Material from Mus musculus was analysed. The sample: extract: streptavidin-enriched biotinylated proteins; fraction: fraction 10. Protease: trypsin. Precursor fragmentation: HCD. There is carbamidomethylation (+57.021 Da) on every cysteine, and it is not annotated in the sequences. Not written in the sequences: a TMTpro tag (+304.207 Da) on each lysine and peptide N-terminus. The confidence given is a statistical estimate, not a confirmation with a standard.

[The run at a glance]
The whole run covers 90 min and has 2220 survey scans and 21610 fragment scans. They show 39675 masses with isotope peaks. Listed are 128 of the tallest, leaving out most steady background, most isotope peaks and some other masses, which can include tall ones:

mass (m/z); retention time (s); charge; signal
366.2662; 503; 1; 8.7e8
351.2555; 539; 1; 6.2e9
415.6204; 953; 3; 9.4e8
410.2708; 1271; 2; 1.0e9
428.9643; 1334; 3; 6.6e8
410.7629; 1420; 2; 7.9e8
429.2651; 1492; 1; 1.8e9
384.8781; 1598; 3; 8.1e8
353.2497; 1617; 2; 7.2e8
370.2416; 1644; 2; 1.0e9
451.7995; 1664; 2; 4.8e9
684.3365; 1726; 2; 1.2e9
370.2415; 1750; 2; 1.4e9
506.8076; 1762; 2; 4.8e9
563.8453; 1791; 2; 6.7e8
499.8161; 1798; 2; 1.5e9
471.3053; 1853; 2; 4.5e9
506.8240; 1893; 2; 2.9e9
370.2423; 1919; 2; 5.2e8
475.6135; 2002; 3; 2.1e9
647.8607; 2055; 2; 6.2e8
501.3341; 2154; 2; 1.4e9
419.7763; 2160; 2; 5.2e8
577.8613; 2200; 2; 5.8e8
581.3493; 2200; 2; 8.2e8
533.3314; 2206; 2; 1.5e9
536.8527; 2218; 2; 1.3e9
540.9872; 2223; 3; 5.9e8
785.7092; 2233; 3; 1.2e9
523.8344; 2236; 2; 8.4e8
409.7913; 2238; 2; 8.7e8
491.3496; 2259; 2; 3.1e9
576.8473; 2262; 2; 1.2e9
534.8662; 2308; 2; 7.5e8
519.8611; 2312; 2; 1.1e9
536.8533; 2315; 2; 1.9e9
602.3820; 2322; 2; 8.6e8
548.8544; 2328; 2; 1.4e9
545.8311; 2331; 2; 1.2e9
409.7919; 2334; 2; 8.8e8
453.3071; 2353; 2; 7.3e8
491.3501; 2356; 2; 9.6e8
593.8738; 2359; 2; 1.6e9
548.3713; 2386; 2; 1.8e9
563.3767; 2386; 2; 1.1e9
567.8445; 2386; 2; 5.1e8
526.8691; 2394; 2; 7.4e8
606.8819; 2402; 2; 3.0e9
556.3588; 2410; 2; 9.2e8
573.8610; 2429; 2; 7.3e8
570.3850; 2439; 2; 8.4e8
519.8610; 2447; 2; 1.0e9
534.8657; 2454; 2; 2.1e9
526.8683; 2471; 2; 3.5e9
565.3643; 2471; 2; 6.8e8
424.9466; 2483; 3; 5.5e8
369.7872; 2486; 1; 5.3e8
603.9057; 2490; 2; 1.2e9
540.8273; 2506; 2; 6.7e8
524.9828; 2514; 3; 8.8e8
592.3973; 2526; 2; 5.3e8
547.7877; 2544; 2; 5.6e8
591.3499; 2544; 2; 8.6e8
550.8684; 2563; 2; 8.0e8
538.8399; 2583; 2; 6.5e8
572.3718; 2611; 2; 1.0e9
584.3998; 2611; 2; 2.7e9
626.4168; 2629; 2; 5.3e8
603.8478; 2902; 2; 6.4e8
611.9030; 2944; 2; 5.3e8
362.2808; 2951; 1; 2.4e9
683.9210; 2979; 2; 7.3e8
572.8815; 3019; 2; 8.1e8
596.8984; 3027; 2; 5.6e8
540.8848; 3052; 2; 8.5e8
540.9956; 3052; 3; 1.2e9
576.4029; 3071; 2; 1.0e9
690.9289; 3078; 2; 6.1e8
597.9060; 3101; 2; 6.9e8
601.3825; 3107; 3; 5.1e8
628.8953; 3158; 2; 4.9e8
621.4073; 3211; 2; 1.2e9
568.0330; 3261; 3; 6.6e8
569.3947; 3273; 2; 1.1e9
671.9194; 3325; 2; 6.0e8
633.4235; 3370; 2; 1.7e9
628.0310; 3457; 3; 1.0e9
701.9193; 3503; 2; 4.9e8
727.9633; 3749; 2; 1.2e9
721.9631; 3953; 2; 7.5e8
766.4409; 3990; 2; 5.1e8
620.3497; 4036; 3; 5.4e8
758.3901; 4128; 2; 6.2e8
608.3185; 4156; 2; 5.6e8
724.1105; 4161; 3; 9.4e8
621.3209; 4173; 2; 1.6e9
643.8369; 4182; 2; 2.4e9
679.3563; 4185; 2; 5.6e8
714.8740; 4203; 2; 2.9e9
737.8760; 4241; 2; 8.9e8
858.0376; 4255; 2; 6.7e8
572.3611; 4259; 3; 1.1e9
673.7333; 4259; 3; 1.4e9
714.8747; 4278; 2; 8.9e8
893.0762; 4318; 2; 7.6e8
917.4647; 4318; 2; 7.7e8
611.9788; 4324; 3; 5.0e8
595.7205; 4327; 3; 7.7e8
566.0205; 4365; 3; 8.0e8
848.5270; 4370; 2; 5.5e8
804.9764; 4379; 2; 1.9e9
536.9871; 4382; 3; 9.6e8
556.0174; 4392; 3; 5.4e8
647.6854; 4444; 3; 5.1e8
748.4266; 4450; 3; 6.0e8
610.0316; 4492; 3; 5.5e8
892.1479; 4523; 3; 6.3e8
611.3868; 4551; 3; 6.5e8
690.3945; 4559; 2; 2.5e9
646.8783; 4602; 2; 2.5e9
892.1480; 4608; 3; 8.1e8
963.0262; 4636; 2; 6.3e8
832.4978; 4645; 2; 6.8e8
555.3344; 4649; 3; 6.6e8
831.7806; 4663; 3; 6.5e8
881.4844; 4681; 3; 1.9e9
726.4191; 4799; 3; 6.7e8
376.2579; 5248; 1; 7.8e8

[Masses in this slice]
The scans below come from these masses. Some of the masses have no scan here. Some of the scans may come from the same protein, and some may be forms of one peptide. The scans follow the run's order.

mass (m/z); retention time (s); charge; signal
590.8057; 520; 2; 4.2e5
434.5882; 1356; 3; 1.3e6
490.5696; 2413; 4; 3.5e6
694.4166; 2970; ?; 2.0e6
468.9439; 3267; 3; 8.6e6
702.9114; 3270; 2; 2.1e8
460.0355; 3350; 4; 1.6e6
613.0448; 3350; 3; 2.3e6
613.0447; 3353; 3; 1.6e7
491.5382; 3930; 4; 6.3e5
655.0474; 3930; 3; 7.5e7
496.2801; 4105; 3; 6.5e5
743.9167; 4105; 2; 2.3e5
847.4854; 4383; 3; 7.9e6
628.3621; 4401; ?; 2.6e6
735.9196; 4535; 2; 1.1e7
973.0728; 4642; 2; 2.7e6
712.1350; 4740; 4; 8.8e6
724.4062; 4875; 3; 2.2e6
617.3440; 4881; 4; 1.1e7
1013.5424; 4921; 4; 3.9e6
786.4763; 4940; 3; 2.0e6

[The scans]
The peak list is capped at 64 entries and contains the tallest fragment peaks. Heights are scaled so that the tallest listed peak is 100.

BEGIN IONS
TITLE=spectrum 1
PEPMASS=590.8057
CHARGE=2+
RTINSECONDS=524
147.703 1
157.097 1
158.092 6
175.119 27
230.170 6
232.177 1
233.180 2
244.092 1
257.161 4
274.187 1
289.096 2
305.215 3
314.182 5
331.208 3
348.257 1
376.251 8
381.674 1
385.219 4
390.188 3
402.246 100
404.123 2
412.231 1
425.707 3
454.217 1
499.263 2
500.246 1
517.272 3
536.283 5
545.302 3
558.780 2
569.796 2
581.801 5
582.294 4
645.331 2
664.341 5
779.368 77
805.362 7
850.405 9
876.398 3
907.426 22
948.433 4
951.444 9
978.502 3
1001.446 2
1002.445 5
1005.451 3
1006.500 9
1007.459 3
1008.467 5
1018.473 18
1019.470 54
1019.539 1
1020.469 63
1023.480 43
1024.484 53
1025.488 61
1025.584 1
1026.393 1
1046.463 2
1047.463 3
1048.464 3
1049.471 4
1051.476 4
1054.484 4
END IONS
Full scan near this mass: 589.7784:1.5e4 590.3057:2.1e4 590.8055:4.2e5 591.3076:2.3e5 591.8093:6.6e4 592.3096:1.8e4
Fragment annotation:
157.097: int. GV
158.092: y1-NH3+
175.119: y1+
244.092: int. QD
257.161: y2-NH3+
274.187: y2+
289.096: int. CQ
305.215: cleaved tag
314.182: y3-NH3+
331.208: y3+
348.257: a1+
376.251: b1+
385.219: y4-NH3+
402.246: y4+
404.123: int. CQD
499.263: y5-H2O+
500.246: y5-NH3+
517.272: y5+
536.283: b2+
581.801: precursor-H2O++
582.294: precursor-NH3++
645.331: y6+
664.341: b3+
779.368: b4+
805.362: y7+
850.405: b5+
907.426: b6+
978.502: a7+
1006.500: b7+
Ranked matches:
#1 ACQDAGVR	secure

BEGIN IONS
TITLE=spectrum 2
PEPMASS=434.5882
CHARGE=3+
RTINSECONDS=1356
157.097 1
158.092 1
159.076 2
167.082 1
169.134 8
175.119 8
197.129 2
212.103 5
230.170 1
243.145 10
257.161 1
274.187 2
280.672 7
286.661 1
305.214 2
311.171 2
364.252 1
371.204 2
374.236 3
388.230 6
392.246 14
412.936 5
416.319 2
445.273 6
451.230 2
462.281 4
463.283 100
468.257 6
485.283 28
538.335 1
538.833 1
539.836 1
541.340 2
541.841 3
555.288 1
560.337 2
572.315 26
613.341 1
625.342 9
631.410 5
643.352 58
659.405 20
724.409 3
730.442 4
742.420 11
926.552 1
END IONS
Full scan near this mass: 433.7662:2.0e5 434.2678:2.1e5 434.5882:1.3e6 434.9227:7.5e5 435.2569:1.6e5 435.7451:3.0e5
Fragment annotation:
158.092: y1-NH3+
159.076: int. AS
169.134: int. PV-CO
175.119: y1+
197.129: int. PV
212.103: int. PN
243.145: y4++
257.161: y2-NH3+
274.187: y2+
286.661: y5++
305.214: cleaved tag
311.171: int. PNV
364.252: a1+
371.204: y3-NH3+
388.230: y3+
392.246: b1+
445.273: b2-H2O+
463.283: b2+
468.257: y4-NH3+
485.283: y4+
555.288: y5-NH3+
560.337: b3+
572.315: y5+
625.342: y6-H2O+
631.410: a4+
643.352: y6+
659.405: b4+
724.409: y7-H2O+
730.442: b5+
742.420: y7+
Ranked matches:
#1 SAPVASPNVR	secure

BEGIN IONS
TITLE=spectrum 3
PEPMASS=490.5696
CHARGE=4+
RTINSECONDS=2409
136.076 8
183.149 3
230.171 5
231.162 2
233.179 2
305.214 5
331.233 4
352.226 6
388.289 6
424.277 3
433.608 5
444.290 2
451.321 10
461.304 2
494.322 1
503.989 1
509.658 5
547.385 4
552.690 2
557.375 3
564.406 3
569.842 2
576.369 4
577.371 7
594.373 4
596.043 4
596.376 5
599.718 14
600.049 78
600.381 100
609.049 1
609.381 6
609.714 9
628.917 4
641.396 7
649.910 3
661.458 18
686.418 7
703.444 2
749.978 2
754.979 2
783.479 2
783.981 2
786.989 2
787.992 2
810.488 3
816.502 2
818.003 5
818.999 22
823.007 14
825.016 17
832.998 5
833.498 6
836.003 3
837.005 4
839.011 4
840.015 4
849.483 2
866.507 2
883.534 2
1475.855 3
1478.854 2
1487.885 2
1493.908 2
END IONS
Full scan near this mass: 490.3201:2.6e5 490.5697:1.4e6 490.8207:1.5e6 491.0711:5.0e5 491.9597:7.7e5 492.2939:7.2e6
Fragment annotation:
136.076: immonium Y
231.162: b1++
305.214: cleaved tag
331.233: y3++
352.226: b3++
433.608: b5+++
451.321: y1+
547.385: y4++
557.375: b2-NH3+
564.406: y2+
628.917: y5++
641.396: b5-NH3++
649.910: b5++
661.458: y3+
686.418: b3-NH3+
703.444: b3+
749.978: y7++
754.979: b7++
849.483: b4-NH3+
866.507: b4+
Ranked matches:
#1 RLEYKPIK	secure

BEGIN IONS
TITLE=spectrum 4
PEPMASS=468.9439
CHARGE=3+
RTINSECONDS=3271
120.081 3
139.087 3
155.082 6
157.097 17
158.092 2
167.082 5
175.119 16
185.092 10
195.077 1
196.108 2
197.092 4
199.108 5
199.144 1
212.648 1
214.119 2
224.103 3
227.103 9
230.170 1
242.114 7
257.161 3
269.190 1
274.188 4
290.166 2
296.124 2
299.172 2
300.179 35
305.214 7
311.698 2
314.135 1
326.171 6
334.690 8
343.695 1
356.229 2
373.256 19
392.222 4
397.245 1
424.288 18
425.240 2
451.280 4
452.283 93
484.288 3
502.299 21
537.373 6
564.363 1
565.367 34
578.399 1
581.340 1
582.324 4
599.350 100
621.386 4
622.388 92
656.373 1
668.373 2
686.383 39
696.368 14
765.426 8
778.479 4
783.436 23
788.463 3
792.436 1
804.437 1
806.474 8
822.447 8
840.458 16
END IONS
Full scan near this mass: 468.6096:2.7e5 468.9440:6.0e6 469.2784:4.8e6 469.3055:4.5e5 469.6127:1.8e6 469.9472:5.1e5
Fragment annotation:
120.081: immonium F
155.082: int. GP
157.097: int. PS-CO
158.092: y1-NH3+
167.082: int. PS-H2O
175.119: y1+
185.092: int. PS
199.108: int. PE-CO
199.144: int. VV
224.103: int. GPS-H2O
227.103: int. PE
242.114: int. GPS
257.161: y2-NH3+
274.188: y2+
296.124: int. SPE-H2O
300.179: y5++
305.214: cleaved tag
314.135: int. SPE
326.171: int. PEV
334.690: y6-H2O++
343.695: y6++
356.229: y3-NH3+
373.256: y3+
392.222: y7++
424.288: a1+
425.240: int. PEVV
452.283: b1+
484.288: y4-H2O+
502.299: y4+
537.373: a2+
565.367: b2+
581.340: y5-H2O+
582.324: y5-NH3+
599.350: y5+
622.388: b3+
668.373: y6-H2O+
686.383: y6+
765.426: y7-H2O+
778.479: a5+
783.436: y7+
788.463: b5-H2O+
806.474: b5+
822.447: y8-H2O+
840.458: y8+
Ranked matches:
#1 FIGPSPEVVR	secure

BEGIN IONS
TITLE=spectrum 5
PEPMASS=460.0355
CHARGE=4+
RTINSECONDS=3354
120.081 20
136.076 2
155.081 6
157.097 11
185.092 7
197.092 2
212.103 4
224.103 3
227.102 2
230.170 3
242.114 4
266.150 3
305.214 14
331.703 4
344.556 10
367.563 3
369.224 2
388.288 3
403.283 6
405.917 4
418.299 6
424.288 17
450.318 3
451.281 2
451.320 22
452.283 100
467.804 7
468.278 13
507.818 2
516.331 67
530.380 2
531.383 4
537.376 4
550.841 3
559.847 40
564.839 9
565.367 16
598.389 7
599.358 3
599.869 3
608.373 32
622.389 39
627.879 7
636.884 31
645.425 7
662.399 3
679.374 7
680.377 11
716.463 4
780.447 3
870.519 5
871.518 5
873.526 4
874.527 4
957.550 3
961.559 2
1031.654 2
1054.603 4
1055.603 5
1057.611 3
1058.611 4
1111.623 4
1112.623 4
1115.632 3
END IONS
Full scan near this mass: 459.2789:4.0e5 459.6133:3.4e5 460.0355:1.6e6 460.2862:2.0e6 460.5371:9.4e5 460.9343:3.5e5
Against scan 4, this peptide measures about 432.30 Da heavier. Recurring here: scan 4's b1+, b2+ and b3+. Moved by the same mass, divided by the ion's charge: scan 4's y5+ to 1031.654 (y6+ here), y5++ to 516.331 (y6++ here), y6++ to 559.847 (y7++ here), y7++ to 608.373 (y8++ here).
Fragment annotation:
120.081: immonium F
155.081: int. GP
157.097: int. PS-CO
185.092: int. PS
224.103: int. GPS-H2O
227.102: int. PE
242.114: int. GPS
305.214: cleaved tag
344.556: y6+++
403.283: y4++
405.917: y8+++
424.288: a1+
451.320: y1+
452.283: b1+
467.804: y5++
507.818: y6-NH3++
516.331: y6++
537.376: a2+
550.841: y7-H2O++
559.847: y7++
565.367: b2+
608.373: y8++
622.389: b3+
627.879: y9-H2O++
636.884: y9++
1031.654: y6+
Ranked matches:
#1 FIGPSPEVVRK	secure

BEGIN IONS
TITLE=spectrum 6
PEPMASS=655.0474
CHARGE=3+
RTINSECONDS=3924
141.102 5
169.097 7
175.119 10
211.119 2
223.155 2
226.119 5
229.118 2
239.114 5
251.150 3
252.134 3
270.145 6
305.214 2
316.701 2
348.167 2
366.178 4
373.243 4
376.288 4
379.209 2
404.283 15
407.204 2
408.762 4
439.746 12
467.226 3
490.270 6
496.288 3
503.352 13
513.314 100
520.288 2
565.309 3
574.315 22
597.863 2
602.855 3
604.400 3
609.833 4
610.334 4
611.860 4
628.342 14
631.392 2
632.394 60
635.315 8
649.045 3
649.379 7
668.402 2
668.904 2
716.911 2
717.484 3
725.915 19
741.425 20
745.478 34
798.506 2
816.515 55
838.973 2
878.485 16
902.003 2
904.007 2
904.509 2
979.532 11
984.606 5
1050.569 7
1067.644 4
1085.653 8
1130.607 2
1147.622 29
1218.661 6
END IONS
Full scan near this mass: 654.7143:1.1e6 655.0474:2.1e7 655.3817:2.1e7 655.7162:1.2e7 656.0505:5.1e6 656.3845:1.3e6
Fragment annotation:
141.102: int. AP-CO
169.097: int. AP
175.119: y1+
211.119: int. TH-CO
223.155: int. HL-CO
226.119: int. PQ
229.118: int. VE
239.114: int. TH
251.150: int. HL
252.134: int. PAT-H2O
270.145: int. PAT
305.214: cleaved tag
366.178: int. HLD
376.288: a1+
404.283: b1+
407.204: int. PATH
439.746: y7++
467.226: int. THLD
490.270: y8++
496.288: y4-NH3+
503.352: b2+
513.314: y4+
520.288: int. PATHL
565.309: y10-H2O++
574.315: y10++
602.855: b9-H2O++
604.400: a3+
609.833: y11++
610.334: y5-H2O+
611.860: b9++
628.342: y5+
632.394: b3+
635.315: int. PATHLD
649.045: precursor-H2O+++
649.379: precursor-NH3+++
668.402: b10++
668.904: b10++ isotope
716.911: b11-H2O++
717.484: a4+
725.915: b11++
741.425: y6+
745.478: b4+
798.506: b5-H2O+
816.515: b5+
878.485: y7+
979.532: y8+
984.606: b7+
1050.569: y9+
1067.644: b8-H2O+
1085.653: b8+
1147.622: y10+
1218.661: y11+
Ranked matches:
#1 VVEIAPATHLDPQLR	secure

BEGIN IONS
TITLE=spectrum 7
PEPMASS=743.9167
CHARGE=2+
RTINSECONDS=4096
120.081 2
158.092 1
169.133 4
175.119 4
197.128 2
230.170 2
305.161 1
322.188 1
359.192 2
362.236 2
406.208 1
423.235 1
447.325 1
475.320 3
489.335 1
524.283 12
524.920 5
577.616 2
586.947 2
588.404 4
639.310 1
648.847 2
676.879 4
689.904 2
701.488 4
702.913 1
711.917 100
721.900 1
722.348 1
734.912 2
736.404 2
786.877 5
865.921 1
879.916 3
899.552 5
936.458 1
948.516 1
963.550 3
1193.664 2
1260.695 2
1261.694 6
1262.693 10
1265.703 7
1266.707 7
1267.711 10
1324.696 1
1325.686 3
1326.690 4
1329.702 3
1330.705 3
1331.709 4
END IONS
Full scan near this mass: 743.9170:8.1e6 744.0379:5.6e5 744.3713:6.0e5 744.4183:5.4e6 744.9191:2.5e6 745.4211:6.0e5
Fragment annotation:
120.081: immonium F
158.092: y1-NH3+
175.119: y1+
305.161: y2-NH3+
322.188: y2+
362.236: b1+
406.208: y3-NH3+
423.235: y3+
447.325: a2+
475.320: b2+
524.283: y4+
588.404: b3+
639.310: y5+
701.488: b4+
711.917: precursor-CH4SO++
722.348: y6-CH4SO+
734.912: precursor-H2O++
899.552: b6-CH4SO+
948.516: y8-CH4SO+
963.550: b6+
Ranked matches:
#1 GLLLM[Oxidation]DTTFR	secure

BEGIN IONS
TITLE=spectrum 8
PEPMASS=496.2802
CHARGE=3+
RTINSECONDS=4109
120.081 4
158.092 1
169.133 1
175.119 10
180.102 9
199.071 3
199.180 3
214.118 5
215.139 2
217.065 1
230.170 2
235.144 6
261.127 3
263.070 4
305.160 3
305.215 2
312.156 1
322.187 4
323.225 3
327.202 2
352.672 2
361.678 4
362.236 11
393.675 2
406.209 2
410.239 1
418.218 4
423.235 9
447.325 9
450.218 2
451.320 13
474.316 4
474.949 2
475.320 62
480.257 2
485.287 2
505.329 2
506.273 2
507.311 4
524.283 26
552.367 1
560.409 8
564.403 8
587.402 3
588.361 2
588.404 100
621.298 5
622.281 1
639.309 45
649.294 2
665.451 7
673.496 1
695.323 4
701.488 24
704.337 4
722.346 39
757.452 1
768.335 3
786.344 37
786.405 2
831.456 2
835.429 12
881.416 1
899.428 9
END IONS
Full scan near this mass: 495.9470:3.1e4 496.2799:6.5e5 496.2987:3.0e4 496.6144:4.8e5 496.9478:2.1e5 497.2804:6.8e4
Same neutral mass as scan 7, at another charge and at about the same time. Shared peaks include that scan's b2+, b3+, b4+, y1+, y2+, y3+, y4+ and y5+.
Fragment annotation:
120.081: immonium F
158.092: y1-NH3+
175.119: y1+
261.127: int. LM[Oxidation]
263.070: int. M[Oxidation]D
305.160: y2-NH3+
305.215: cleaved tag
322.187: y2+
361.678: y6-CH4SO++
362.236: b1+
393.675: y6++
406.209: y3-NH3+
418.218: y7-CH4SO++
423.235: y3+
447.325: a2+
450.218: y7++
474.949: precursor-CH4SO+++
475.320: b2+
506.273: y4-H2O+
524.283: y4+
560.409: a3+
588.404: b3+
621.298: y5-H2O+
622.281: y5-NH3+
639.309: y5+
673.496: a4+
701.488: b4+
722.346: y6-CH4SO+
768.335: y6-H2O+
786.344: y6+
835.429: y7-CH4SO+
881.416: y7-H2O+
899.428: y7+
Ranked matches:
#1 GLLLM[Oxidation]DTTFR	secure

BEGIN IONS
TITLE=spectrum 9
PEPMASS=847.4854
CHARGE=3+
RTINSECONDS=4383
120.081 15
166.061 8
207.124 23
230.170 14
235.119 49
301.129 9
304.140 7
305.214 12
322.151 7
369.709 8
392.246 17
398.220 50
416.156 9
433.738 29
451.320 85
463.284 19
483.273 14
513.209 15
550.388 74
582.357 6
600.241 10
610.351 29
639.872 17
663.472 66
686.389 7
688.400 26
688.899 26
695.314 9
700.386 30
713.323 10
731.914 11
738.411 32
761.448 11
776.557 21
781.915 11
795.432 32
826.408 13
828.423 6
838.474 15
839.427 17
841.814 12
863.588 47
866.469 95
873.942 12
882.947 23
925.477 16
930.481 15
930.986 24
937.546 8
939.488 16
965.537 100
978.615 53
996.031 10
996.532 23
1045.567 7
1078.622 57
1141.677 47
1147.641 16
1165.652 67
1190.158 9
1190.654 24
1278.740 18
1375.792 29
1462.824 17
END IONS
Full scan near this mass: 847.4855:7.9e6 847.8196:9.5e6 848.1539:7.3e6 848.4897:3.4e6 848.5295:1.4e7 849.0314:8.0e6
Fragment annotation:
120.081: immonium F
207.124: int. PH-CO
235.119: int. PH
301.129: int. HY
304.140: int. SPH-H2O
305.214: cleaved tag
322.151: int. SPH
392.246: b1+
416.156: int. HYD
451.320: y1+
463.284: b2+
513.209: int. PHYD
550.388: y2+
582.357: a3+
600.241: int. PHYDS
610.351: b3+
639.872: y8++
663.472: y3+
688.400: y9++
688.899: y9++ isotope
700.386: b11++
713.323: int. PHYDSL
731.914: y10++
738.411: b4+
776.557: y4+
781.915: b12++
795.432: b5+
838.474: a6+
839.427: b13++
841.814: precursor-NH3+++
863.588: y5+
866.469: b6+
873.942: b14-H2O++
882.947: b14++
930.481: b15-H2O++
930.986: b15-H2O++ isotope
937.546: a7+
939.488: b15++
965.537: b7+
978.615: y6+
996.031: b16++
996.532: b16++ isotope
1045.567: b17++
1078.622: b8+
1141.677: y7+
1147.641: b9-H2O+
1165.652: b9+
1278.740: y8+
1375.792: y9+
1462.824: y10+
Ranked matches:
#1 SAFQGAVISPHYDSLLVK	secure

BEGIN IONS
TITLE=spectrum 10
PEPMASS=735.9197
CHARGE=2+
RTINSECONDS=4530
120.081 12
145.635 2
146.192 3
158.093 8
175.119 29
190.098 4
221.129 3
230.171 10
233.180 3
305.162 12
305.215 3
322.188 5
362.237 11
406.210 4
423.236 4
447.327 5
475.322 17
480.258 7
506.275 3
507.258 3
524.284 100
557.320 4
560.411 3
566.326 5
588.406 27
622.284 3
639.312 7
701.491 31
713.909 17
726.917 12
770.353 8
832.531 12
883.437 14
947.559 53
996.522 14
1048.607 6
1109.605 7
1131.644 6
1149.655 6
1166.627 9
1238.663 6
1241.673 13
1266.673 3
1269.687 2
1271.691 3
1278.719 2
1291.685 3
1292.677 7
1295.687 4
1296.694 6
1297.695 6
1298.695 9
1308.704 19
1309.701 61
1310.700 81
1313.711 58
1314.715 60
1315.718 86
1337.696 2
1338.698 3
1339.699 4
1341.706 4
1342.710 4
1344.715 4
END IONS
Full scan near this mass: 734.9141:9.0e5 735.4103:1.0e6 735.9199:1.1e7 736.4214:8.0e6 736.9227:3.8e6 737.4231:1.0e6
Against scan 8, the neutral mass is about 15.99 Da lighter. Shared peaks include scan 8's b2+, b3+, b4+, y1+, y2+, y3+, y4+ and y5+. Moved by the same mass: that scan's y6+ to 770.353, y7+ to 883.437.
Fragment annotation:
120.081: immonium F
158.093: y1-NH3+
175.119: y1+
305.162: y2-NH3+
305.215: cleaved tag
322.188: y2+
362.237: b1+
406.210: y3-NH3+
423.236: y3+
447.327: a2+
475.322: b2+
506.275: y4-H2O+
507.258: y4-NH3+
524.284: y4+
560.411: a3+
588.406: b3+
622.284: y5-NH3+
639.312: y5+
701.491: b4+
726.917: precursor-H2O++
770.353: y6+
832.531: b5+
883.437: y7+
947.559: b6+
996.522: y8+
1048.607: b7+
1109.605: y9+
1131.644: b8-H2O+
1149.655: b8+
1278.719: b9-H2O+
Ranked matches:
#1 GLLLMDTTFR	secure

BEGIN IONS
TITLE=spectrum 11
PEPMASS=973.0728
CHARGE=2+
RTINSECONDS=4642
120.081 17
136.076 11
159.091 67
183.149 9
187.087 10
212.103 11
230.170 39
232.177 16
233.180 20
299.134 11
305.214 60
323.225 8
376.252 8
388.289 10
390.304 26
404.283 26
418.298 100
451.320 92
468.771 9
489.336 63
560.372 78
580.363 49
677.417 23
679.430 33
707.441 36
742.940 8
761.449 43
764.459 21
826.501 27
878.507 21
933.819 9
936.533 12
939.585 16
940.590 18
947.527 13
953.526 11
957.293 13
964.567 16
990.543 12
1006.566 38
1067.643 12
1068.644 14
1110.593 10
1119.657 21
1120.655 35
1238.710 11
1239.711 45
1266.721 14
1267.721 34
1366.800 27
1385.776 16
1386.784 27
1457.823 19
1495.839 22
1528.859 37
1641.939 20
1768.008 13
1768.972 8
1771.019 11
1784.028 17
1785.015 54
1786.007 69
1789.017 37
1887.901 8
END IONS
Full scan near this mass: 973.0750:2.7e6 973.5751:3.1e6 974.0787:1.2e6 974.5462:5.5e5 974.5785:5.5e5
Fragment annotation:
120.081: immonium F
305.214: cleaved tag
390.304: a1+
418.298: b1+
451.320: y1+
489.336: b2+
560.372: b3+
580.363: y2+
679.430: y3+
707.441: b4+
764.459: b5+
826.501: y4+
878.507: b6+
939.585: y5+
940.590: y5+ isotope
964.567: precursor-NH3++
1006.566: b8+
1067.643: y7+
1068.644: y7+ isotope
1119.657: b9+
1238.710: y9+
1266.721: b10+
1385.776: y10+
1386.784: y10+ isotope
Ranked matches:
#1 LAAFGNGALFVEK	secure

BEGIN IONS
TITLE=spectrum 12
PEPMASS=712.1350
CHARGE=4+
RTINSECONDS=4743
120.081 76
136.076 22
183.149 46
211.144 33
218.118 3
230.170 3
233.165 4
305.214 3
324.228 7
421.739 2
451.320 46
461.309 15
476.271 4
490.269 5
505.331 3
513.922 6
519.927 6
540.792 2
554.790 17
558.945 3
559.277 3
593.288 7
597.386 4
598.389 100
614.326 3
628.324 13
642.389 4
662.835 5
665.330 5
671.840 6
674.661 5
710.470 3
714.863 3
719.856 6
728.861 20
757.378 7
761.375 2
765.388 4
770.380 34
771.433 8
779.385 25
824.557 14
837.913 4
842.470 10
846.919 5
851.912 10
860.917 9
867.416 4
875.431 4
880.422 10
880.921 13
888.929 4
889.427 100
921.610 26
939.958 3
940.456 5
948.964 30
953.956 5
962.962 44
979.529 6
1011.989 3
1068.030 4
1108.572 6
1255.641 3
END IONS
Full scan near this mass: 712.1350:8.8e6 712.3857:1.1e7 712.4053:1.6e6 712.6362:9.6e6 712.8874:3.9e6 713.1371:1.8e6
Fragment annotation:
120.081: immonium F
136.076: immonium Y
183.149: int. PI-CO
211.144: int. PI
305.214: cleaved tag
324.228: int. PII
421.739: b5++
451.320: y1+
461.309: y5++
490.269: b6++
505.331: b2+
519.927: b11+++
554.790: b7++
593.288: b13+++
598.389: y2+
614.326: y18++++
628.324: b8++
642.389: b3+
662.835: b9-H2O++
671.840: b9++
674.661: b15+++
719.856: b10-H2O++
728.861: b10++
770.380: b11-H2O++
771.433: b4+
779.385: b11++
824.557: y4+
842.470: b5+
851.912: b12-H2O++
860.917: b12++
880.422: b13-H2O++
880.921: b13-NH3++
889.427: b13++
921.610: y5+
953.956: b14-H2O++
962.962: b14++
979.529: b6+
1068.030: b16++
1108.572: b7+
1255.641: b8+
Ranked matches:
#1 SLHEAHEFSNTYGFPIIFK	secure

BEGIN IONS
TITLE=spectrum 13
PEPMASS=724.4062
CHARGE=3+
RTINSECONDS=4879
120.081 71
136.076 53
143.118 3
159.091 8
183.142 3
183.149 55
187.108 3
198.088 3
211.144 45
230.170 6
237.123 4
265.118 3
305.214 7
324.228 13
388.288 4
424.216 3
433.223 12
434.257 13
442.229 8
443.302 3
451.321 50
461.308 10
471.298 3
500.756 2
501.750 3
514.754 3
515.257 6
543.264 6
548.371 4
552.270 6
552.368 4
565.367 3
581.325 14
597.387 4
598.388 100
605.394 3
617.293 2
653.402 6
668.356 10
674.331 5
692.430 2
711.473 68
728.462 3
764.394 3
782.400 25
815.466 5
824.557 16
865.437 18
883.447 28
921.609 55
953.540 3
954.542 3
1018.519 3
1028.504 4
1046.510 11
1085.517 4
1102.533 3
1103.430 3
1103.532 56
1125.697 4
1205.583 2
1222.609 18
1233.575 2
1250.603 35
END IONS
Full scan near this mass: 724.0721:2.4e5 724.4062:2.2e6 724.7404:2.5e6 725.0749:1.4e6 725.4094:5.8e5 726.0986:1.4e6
Against scan 12, this peptide measures about 674.31 Da lighter. Shared peaks include that scan's y1+, y2+, y4+, y5+ and y5++. Moved by the same mass: that scan's b7+ to 434.257 (b1+ here), b8+ to 581.325 (b2+ here).
Fragment annotation:
120.081: immonium F
136.076: immonium Y
183.149: int. PI-CO
211.144: int. PI
237.123: int. TY-CO
265.118: int. TY
305.214: cleaved tag
324.228: int. PII
434.257: b1+
451.321: y1+
461.308: y5++
471.298: int. FPII
581.325: b2+
598.388: y2+
668.356: b3+
711.473: y3+
764.394: b4-H2O+
782.400: b4+
824.557: y4+
865.437: b5-H2O+
883.447: b5+
921.609: y5+
1018.519: a6+
1028.504: b6-H2O+
1046.510: b6+
1085.517: b7-H2O+
1103.532: b7+
1125.697: y7+
1222.609: a8+
1233.575: b8-NH3+
1250.603: b8+
Ranked matches:
#1 EFSNTYGFPIIFK	secure

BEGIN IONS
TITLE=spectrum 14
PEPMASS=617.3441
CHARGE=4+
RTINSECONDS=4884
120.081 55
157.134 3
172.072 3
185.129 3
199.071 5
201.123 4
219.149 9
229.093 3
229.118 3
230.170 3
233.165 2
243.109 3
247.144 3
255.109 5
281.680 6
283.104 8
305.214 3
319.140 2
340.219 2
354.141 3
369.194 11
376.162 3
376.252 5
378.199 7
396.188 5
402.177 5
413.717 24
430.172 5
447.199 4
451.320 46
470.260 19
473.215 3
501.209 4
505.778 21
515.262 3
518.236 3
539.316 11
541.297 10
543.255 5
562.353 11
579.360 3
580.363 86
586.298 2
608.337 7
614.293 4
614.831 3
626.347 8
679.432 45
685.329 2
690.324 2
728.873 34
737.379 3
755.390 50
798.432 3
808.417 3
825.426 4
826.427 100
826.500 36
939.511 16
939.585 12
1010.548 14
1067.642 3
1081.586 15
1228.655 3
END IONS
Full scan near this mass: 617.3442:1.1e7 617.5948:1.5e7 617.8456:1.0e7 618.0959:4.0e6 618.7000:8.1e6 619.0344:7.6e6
Against scan 11, the neutral mass is about 521.22 Da heavier. Shared peaks include scan 11's y1+, y2+, y3+, y4+, y5+ and y7+. Moved by the same mass: scan 11's b1+ to 939.511 (b6+ here), b2+ to 1010.548 (b7+ here), b3+ to 1081.586 (b8+ here), b4+ to 1228.655 (b9+ here).
Fragment annotation:
120.081: immonium F
157.134: int. AL-CO
172.072: int. GN
185.129: int. AL
201.123: int. VE-CO
219.149: int. FV-CO
229.093: int. GNG
229.118: int. VE
243.109: int. NGA
247.144: int. FV
281.680: y2-H2O++
305.214: cleaved tag
319.140: int. FGN
340.219: y3++
376.162: int. FGNG
376.252: b1+
451.320: y1+
539.316: b2+
562.353: y2-H2O+
580.363: y2+
608.337: b3-H2O+
626.347: b3+
679.432: y3+
737.379: b4-H2O+
755.390: b4+
798.432: a5+
808.417: b5-H2O+
826.427: b5+
826.500: y4+
939.511: b6+
939.585: y5+
1010.548: b7+
1067.642: y7+
1081.586: b8+
1228.655: b9+
Ranked matches:
#1 AYSEALAAFGNGALFVEK	secure

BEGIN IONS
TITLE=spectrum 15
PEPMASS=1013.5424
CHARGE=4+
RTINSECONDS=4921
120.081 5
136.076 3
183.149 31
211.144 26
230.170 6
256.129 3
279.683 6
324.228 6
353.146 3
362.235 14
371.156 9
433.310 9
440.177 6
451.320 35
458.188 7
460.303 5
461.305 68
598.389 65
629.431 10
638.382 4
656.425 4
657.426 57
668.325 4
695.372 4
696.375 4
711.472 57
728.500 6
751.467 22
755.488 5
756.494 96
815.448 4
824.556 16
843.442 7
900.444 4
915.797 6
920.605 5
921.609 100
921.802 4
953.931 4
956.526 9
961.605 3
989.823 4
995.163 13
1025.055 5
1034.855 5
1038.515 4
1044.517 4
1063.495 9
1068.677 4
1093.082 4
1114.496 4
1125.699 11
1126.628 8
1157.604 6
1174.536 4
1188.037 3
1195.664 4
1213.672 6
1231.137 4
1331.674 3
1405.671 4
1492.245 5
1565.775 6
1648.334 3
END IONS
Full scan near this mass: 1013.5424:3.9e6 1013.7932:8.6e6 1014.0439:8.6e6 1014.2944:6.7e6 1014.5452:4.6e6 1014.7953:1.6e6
Against scan 12, this peptide measures about 1205.63 Da heavier. Recurring here: scan 12's y1+, y2+, y4+ and y5+. Moved by the same mass, divided by the ion's charge: that scan's b6++ to 1093.082 (b19++ here), b7++ to 1157.604 (b20++ here), b8++ to 1231.137 (b21++ here), b10++ to 1331.674 (b23++ here), b11+++ to 921.802 (b24+++ here).
Fragment annotation:
120.081: immonium F
136.076: immonium Y
183.149: int. PI-CO
211.144: int. PI
256.129: int. PGT
324.228: int. PII
362.235: b1+
371.156: int. PGTD
433.310: a2+
451.320: y1+
458.188: int. PGTDS
461.305: b2+
598.389: y2+
629.431: a4+
657.426: b4+
711.472: y3+
728.500: a5+
756.494: b5+
824.556: y4+
921.609: y5+
921.802: b24+++
995.163: b26+++
1068.677: y6+
1093.082: b19++
1125.699: y7+
1157.604: b20++
1195.664: b10-H2O+
1213.672: b10+
1231.137: b21++
1331.674: b23++
1492.245: b26++
1565.775: b27++
1648.334: y27++
Ranked matches:
#1 GVPVVPGTDSPISSLHEAHEFSNTYGFPIIFK	secure

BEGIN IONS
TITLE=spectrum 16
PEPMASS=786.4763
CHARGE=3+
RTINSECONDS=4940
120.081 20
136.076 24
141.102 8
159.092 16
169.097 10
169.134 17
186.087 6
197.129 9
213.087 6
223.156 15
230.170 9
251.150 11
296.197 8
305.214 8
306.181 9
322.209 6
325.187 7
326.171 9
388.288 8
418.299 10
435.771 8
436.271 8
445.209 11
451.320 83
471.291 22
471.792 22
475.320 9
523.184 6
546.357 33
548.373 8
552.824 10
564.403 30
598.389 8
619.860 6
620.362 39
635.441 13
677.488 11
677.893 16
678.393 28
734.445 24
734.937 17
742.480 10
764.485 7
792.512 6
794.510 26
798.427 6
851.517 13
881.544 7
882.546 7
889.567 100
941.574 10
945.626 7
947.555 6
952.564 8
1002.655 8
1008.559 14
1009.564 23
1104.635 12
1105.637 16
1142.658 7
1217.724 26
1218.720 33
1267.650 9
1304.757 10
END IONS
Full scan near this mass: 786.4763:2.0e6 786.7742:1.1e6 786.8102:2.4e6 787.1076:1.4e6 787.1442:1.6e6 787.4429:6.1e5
Fragment annotation:
136.076: immonium Y
141.102: int. AP-CO
169.097: int. AP
169.134: int. PV-CO
197.129: int. PV
213.087: int. PD
223.156: int. LH-CO
251.150: int. LH
305.214: cleaved tag
325.187: int. PVQ
326.171: int. IPD
451.320: y1+
475.320: b2+
546.357: b3+
564.403: y2+
677.488: y3+
677.893: b10++
678.393: b10++ isotope
742.480: b5+
792.512: y4+
889.567: y5+
941.574: b7+
1002.655: y6+
1104.635: b8+
1105.637: b8+ isotope
1217.724: b9+
1218.720: b9+ isotope
Ranked matches:
#1 GLAPVQAYLHIPDIIK via the M+1 peak	probable

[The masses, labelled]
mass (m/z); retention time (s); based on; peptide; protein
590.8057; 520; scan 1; ACQDAGVR; Pc
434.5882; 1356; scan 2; SAPVASPNVR; Pc
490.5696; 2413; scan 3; RLEYKPIK; Pc
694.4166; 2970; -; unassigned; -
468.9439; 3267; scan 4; FIGPSPEVVR; Pc
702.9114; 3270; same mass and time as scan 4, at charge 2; FIGPSPEVVR; Pc
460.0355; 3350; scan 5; FIGPSPEVVRK; Pc
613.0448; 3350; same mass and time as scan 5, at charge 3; FIGPSPEVVRK; Pc
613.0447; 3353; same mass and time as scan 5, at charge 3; FIGPSPEVVRK; Pc
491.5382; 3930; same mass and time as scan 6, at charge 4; VVEIAPATHLDPQLR; Pc
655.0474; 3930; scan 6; VVEIAPATHLDPQLR; Pc
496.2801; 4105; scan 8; GLLLM[Oxidation]DTTFR; Pc
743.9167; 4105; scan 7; GLLLM[Oxidation]DTTFR; Pc
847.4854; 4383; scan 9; SAFQGAVISPHYDSLLVK; Pc
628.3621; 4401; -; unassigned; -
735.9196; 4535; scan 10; GLLLMDTTFR; Pc
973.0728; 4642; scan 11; LAAFGNGALFVEK; Pc
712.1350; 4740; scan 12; SLHEAHEFSNTYGFPIIFK; a variant or close relative of Pc
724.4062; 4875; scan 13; EFSNTYGFPIIFK; a variant or close relative of Pc
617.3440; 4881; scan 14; AYSEALAAFGNGALFVEK; Pc
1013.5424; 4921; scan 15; GVPVVPGTDSPISSLHEAHEFSNTYGFPIIFK; a variant or close relative of Pc
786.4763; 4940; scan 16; GLAPVQAYLHIPDIIK via the M+1 peak; Pc

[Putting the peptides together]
- Scans 1, 2, 3, 4, 5, 6, 7, 8, 9, 10, 11, 12, 13, 14, 15 and 16: 14 peptides of Pyruvate carboxylase, mitochondrial (Pc, Q05920) or of its close relatives.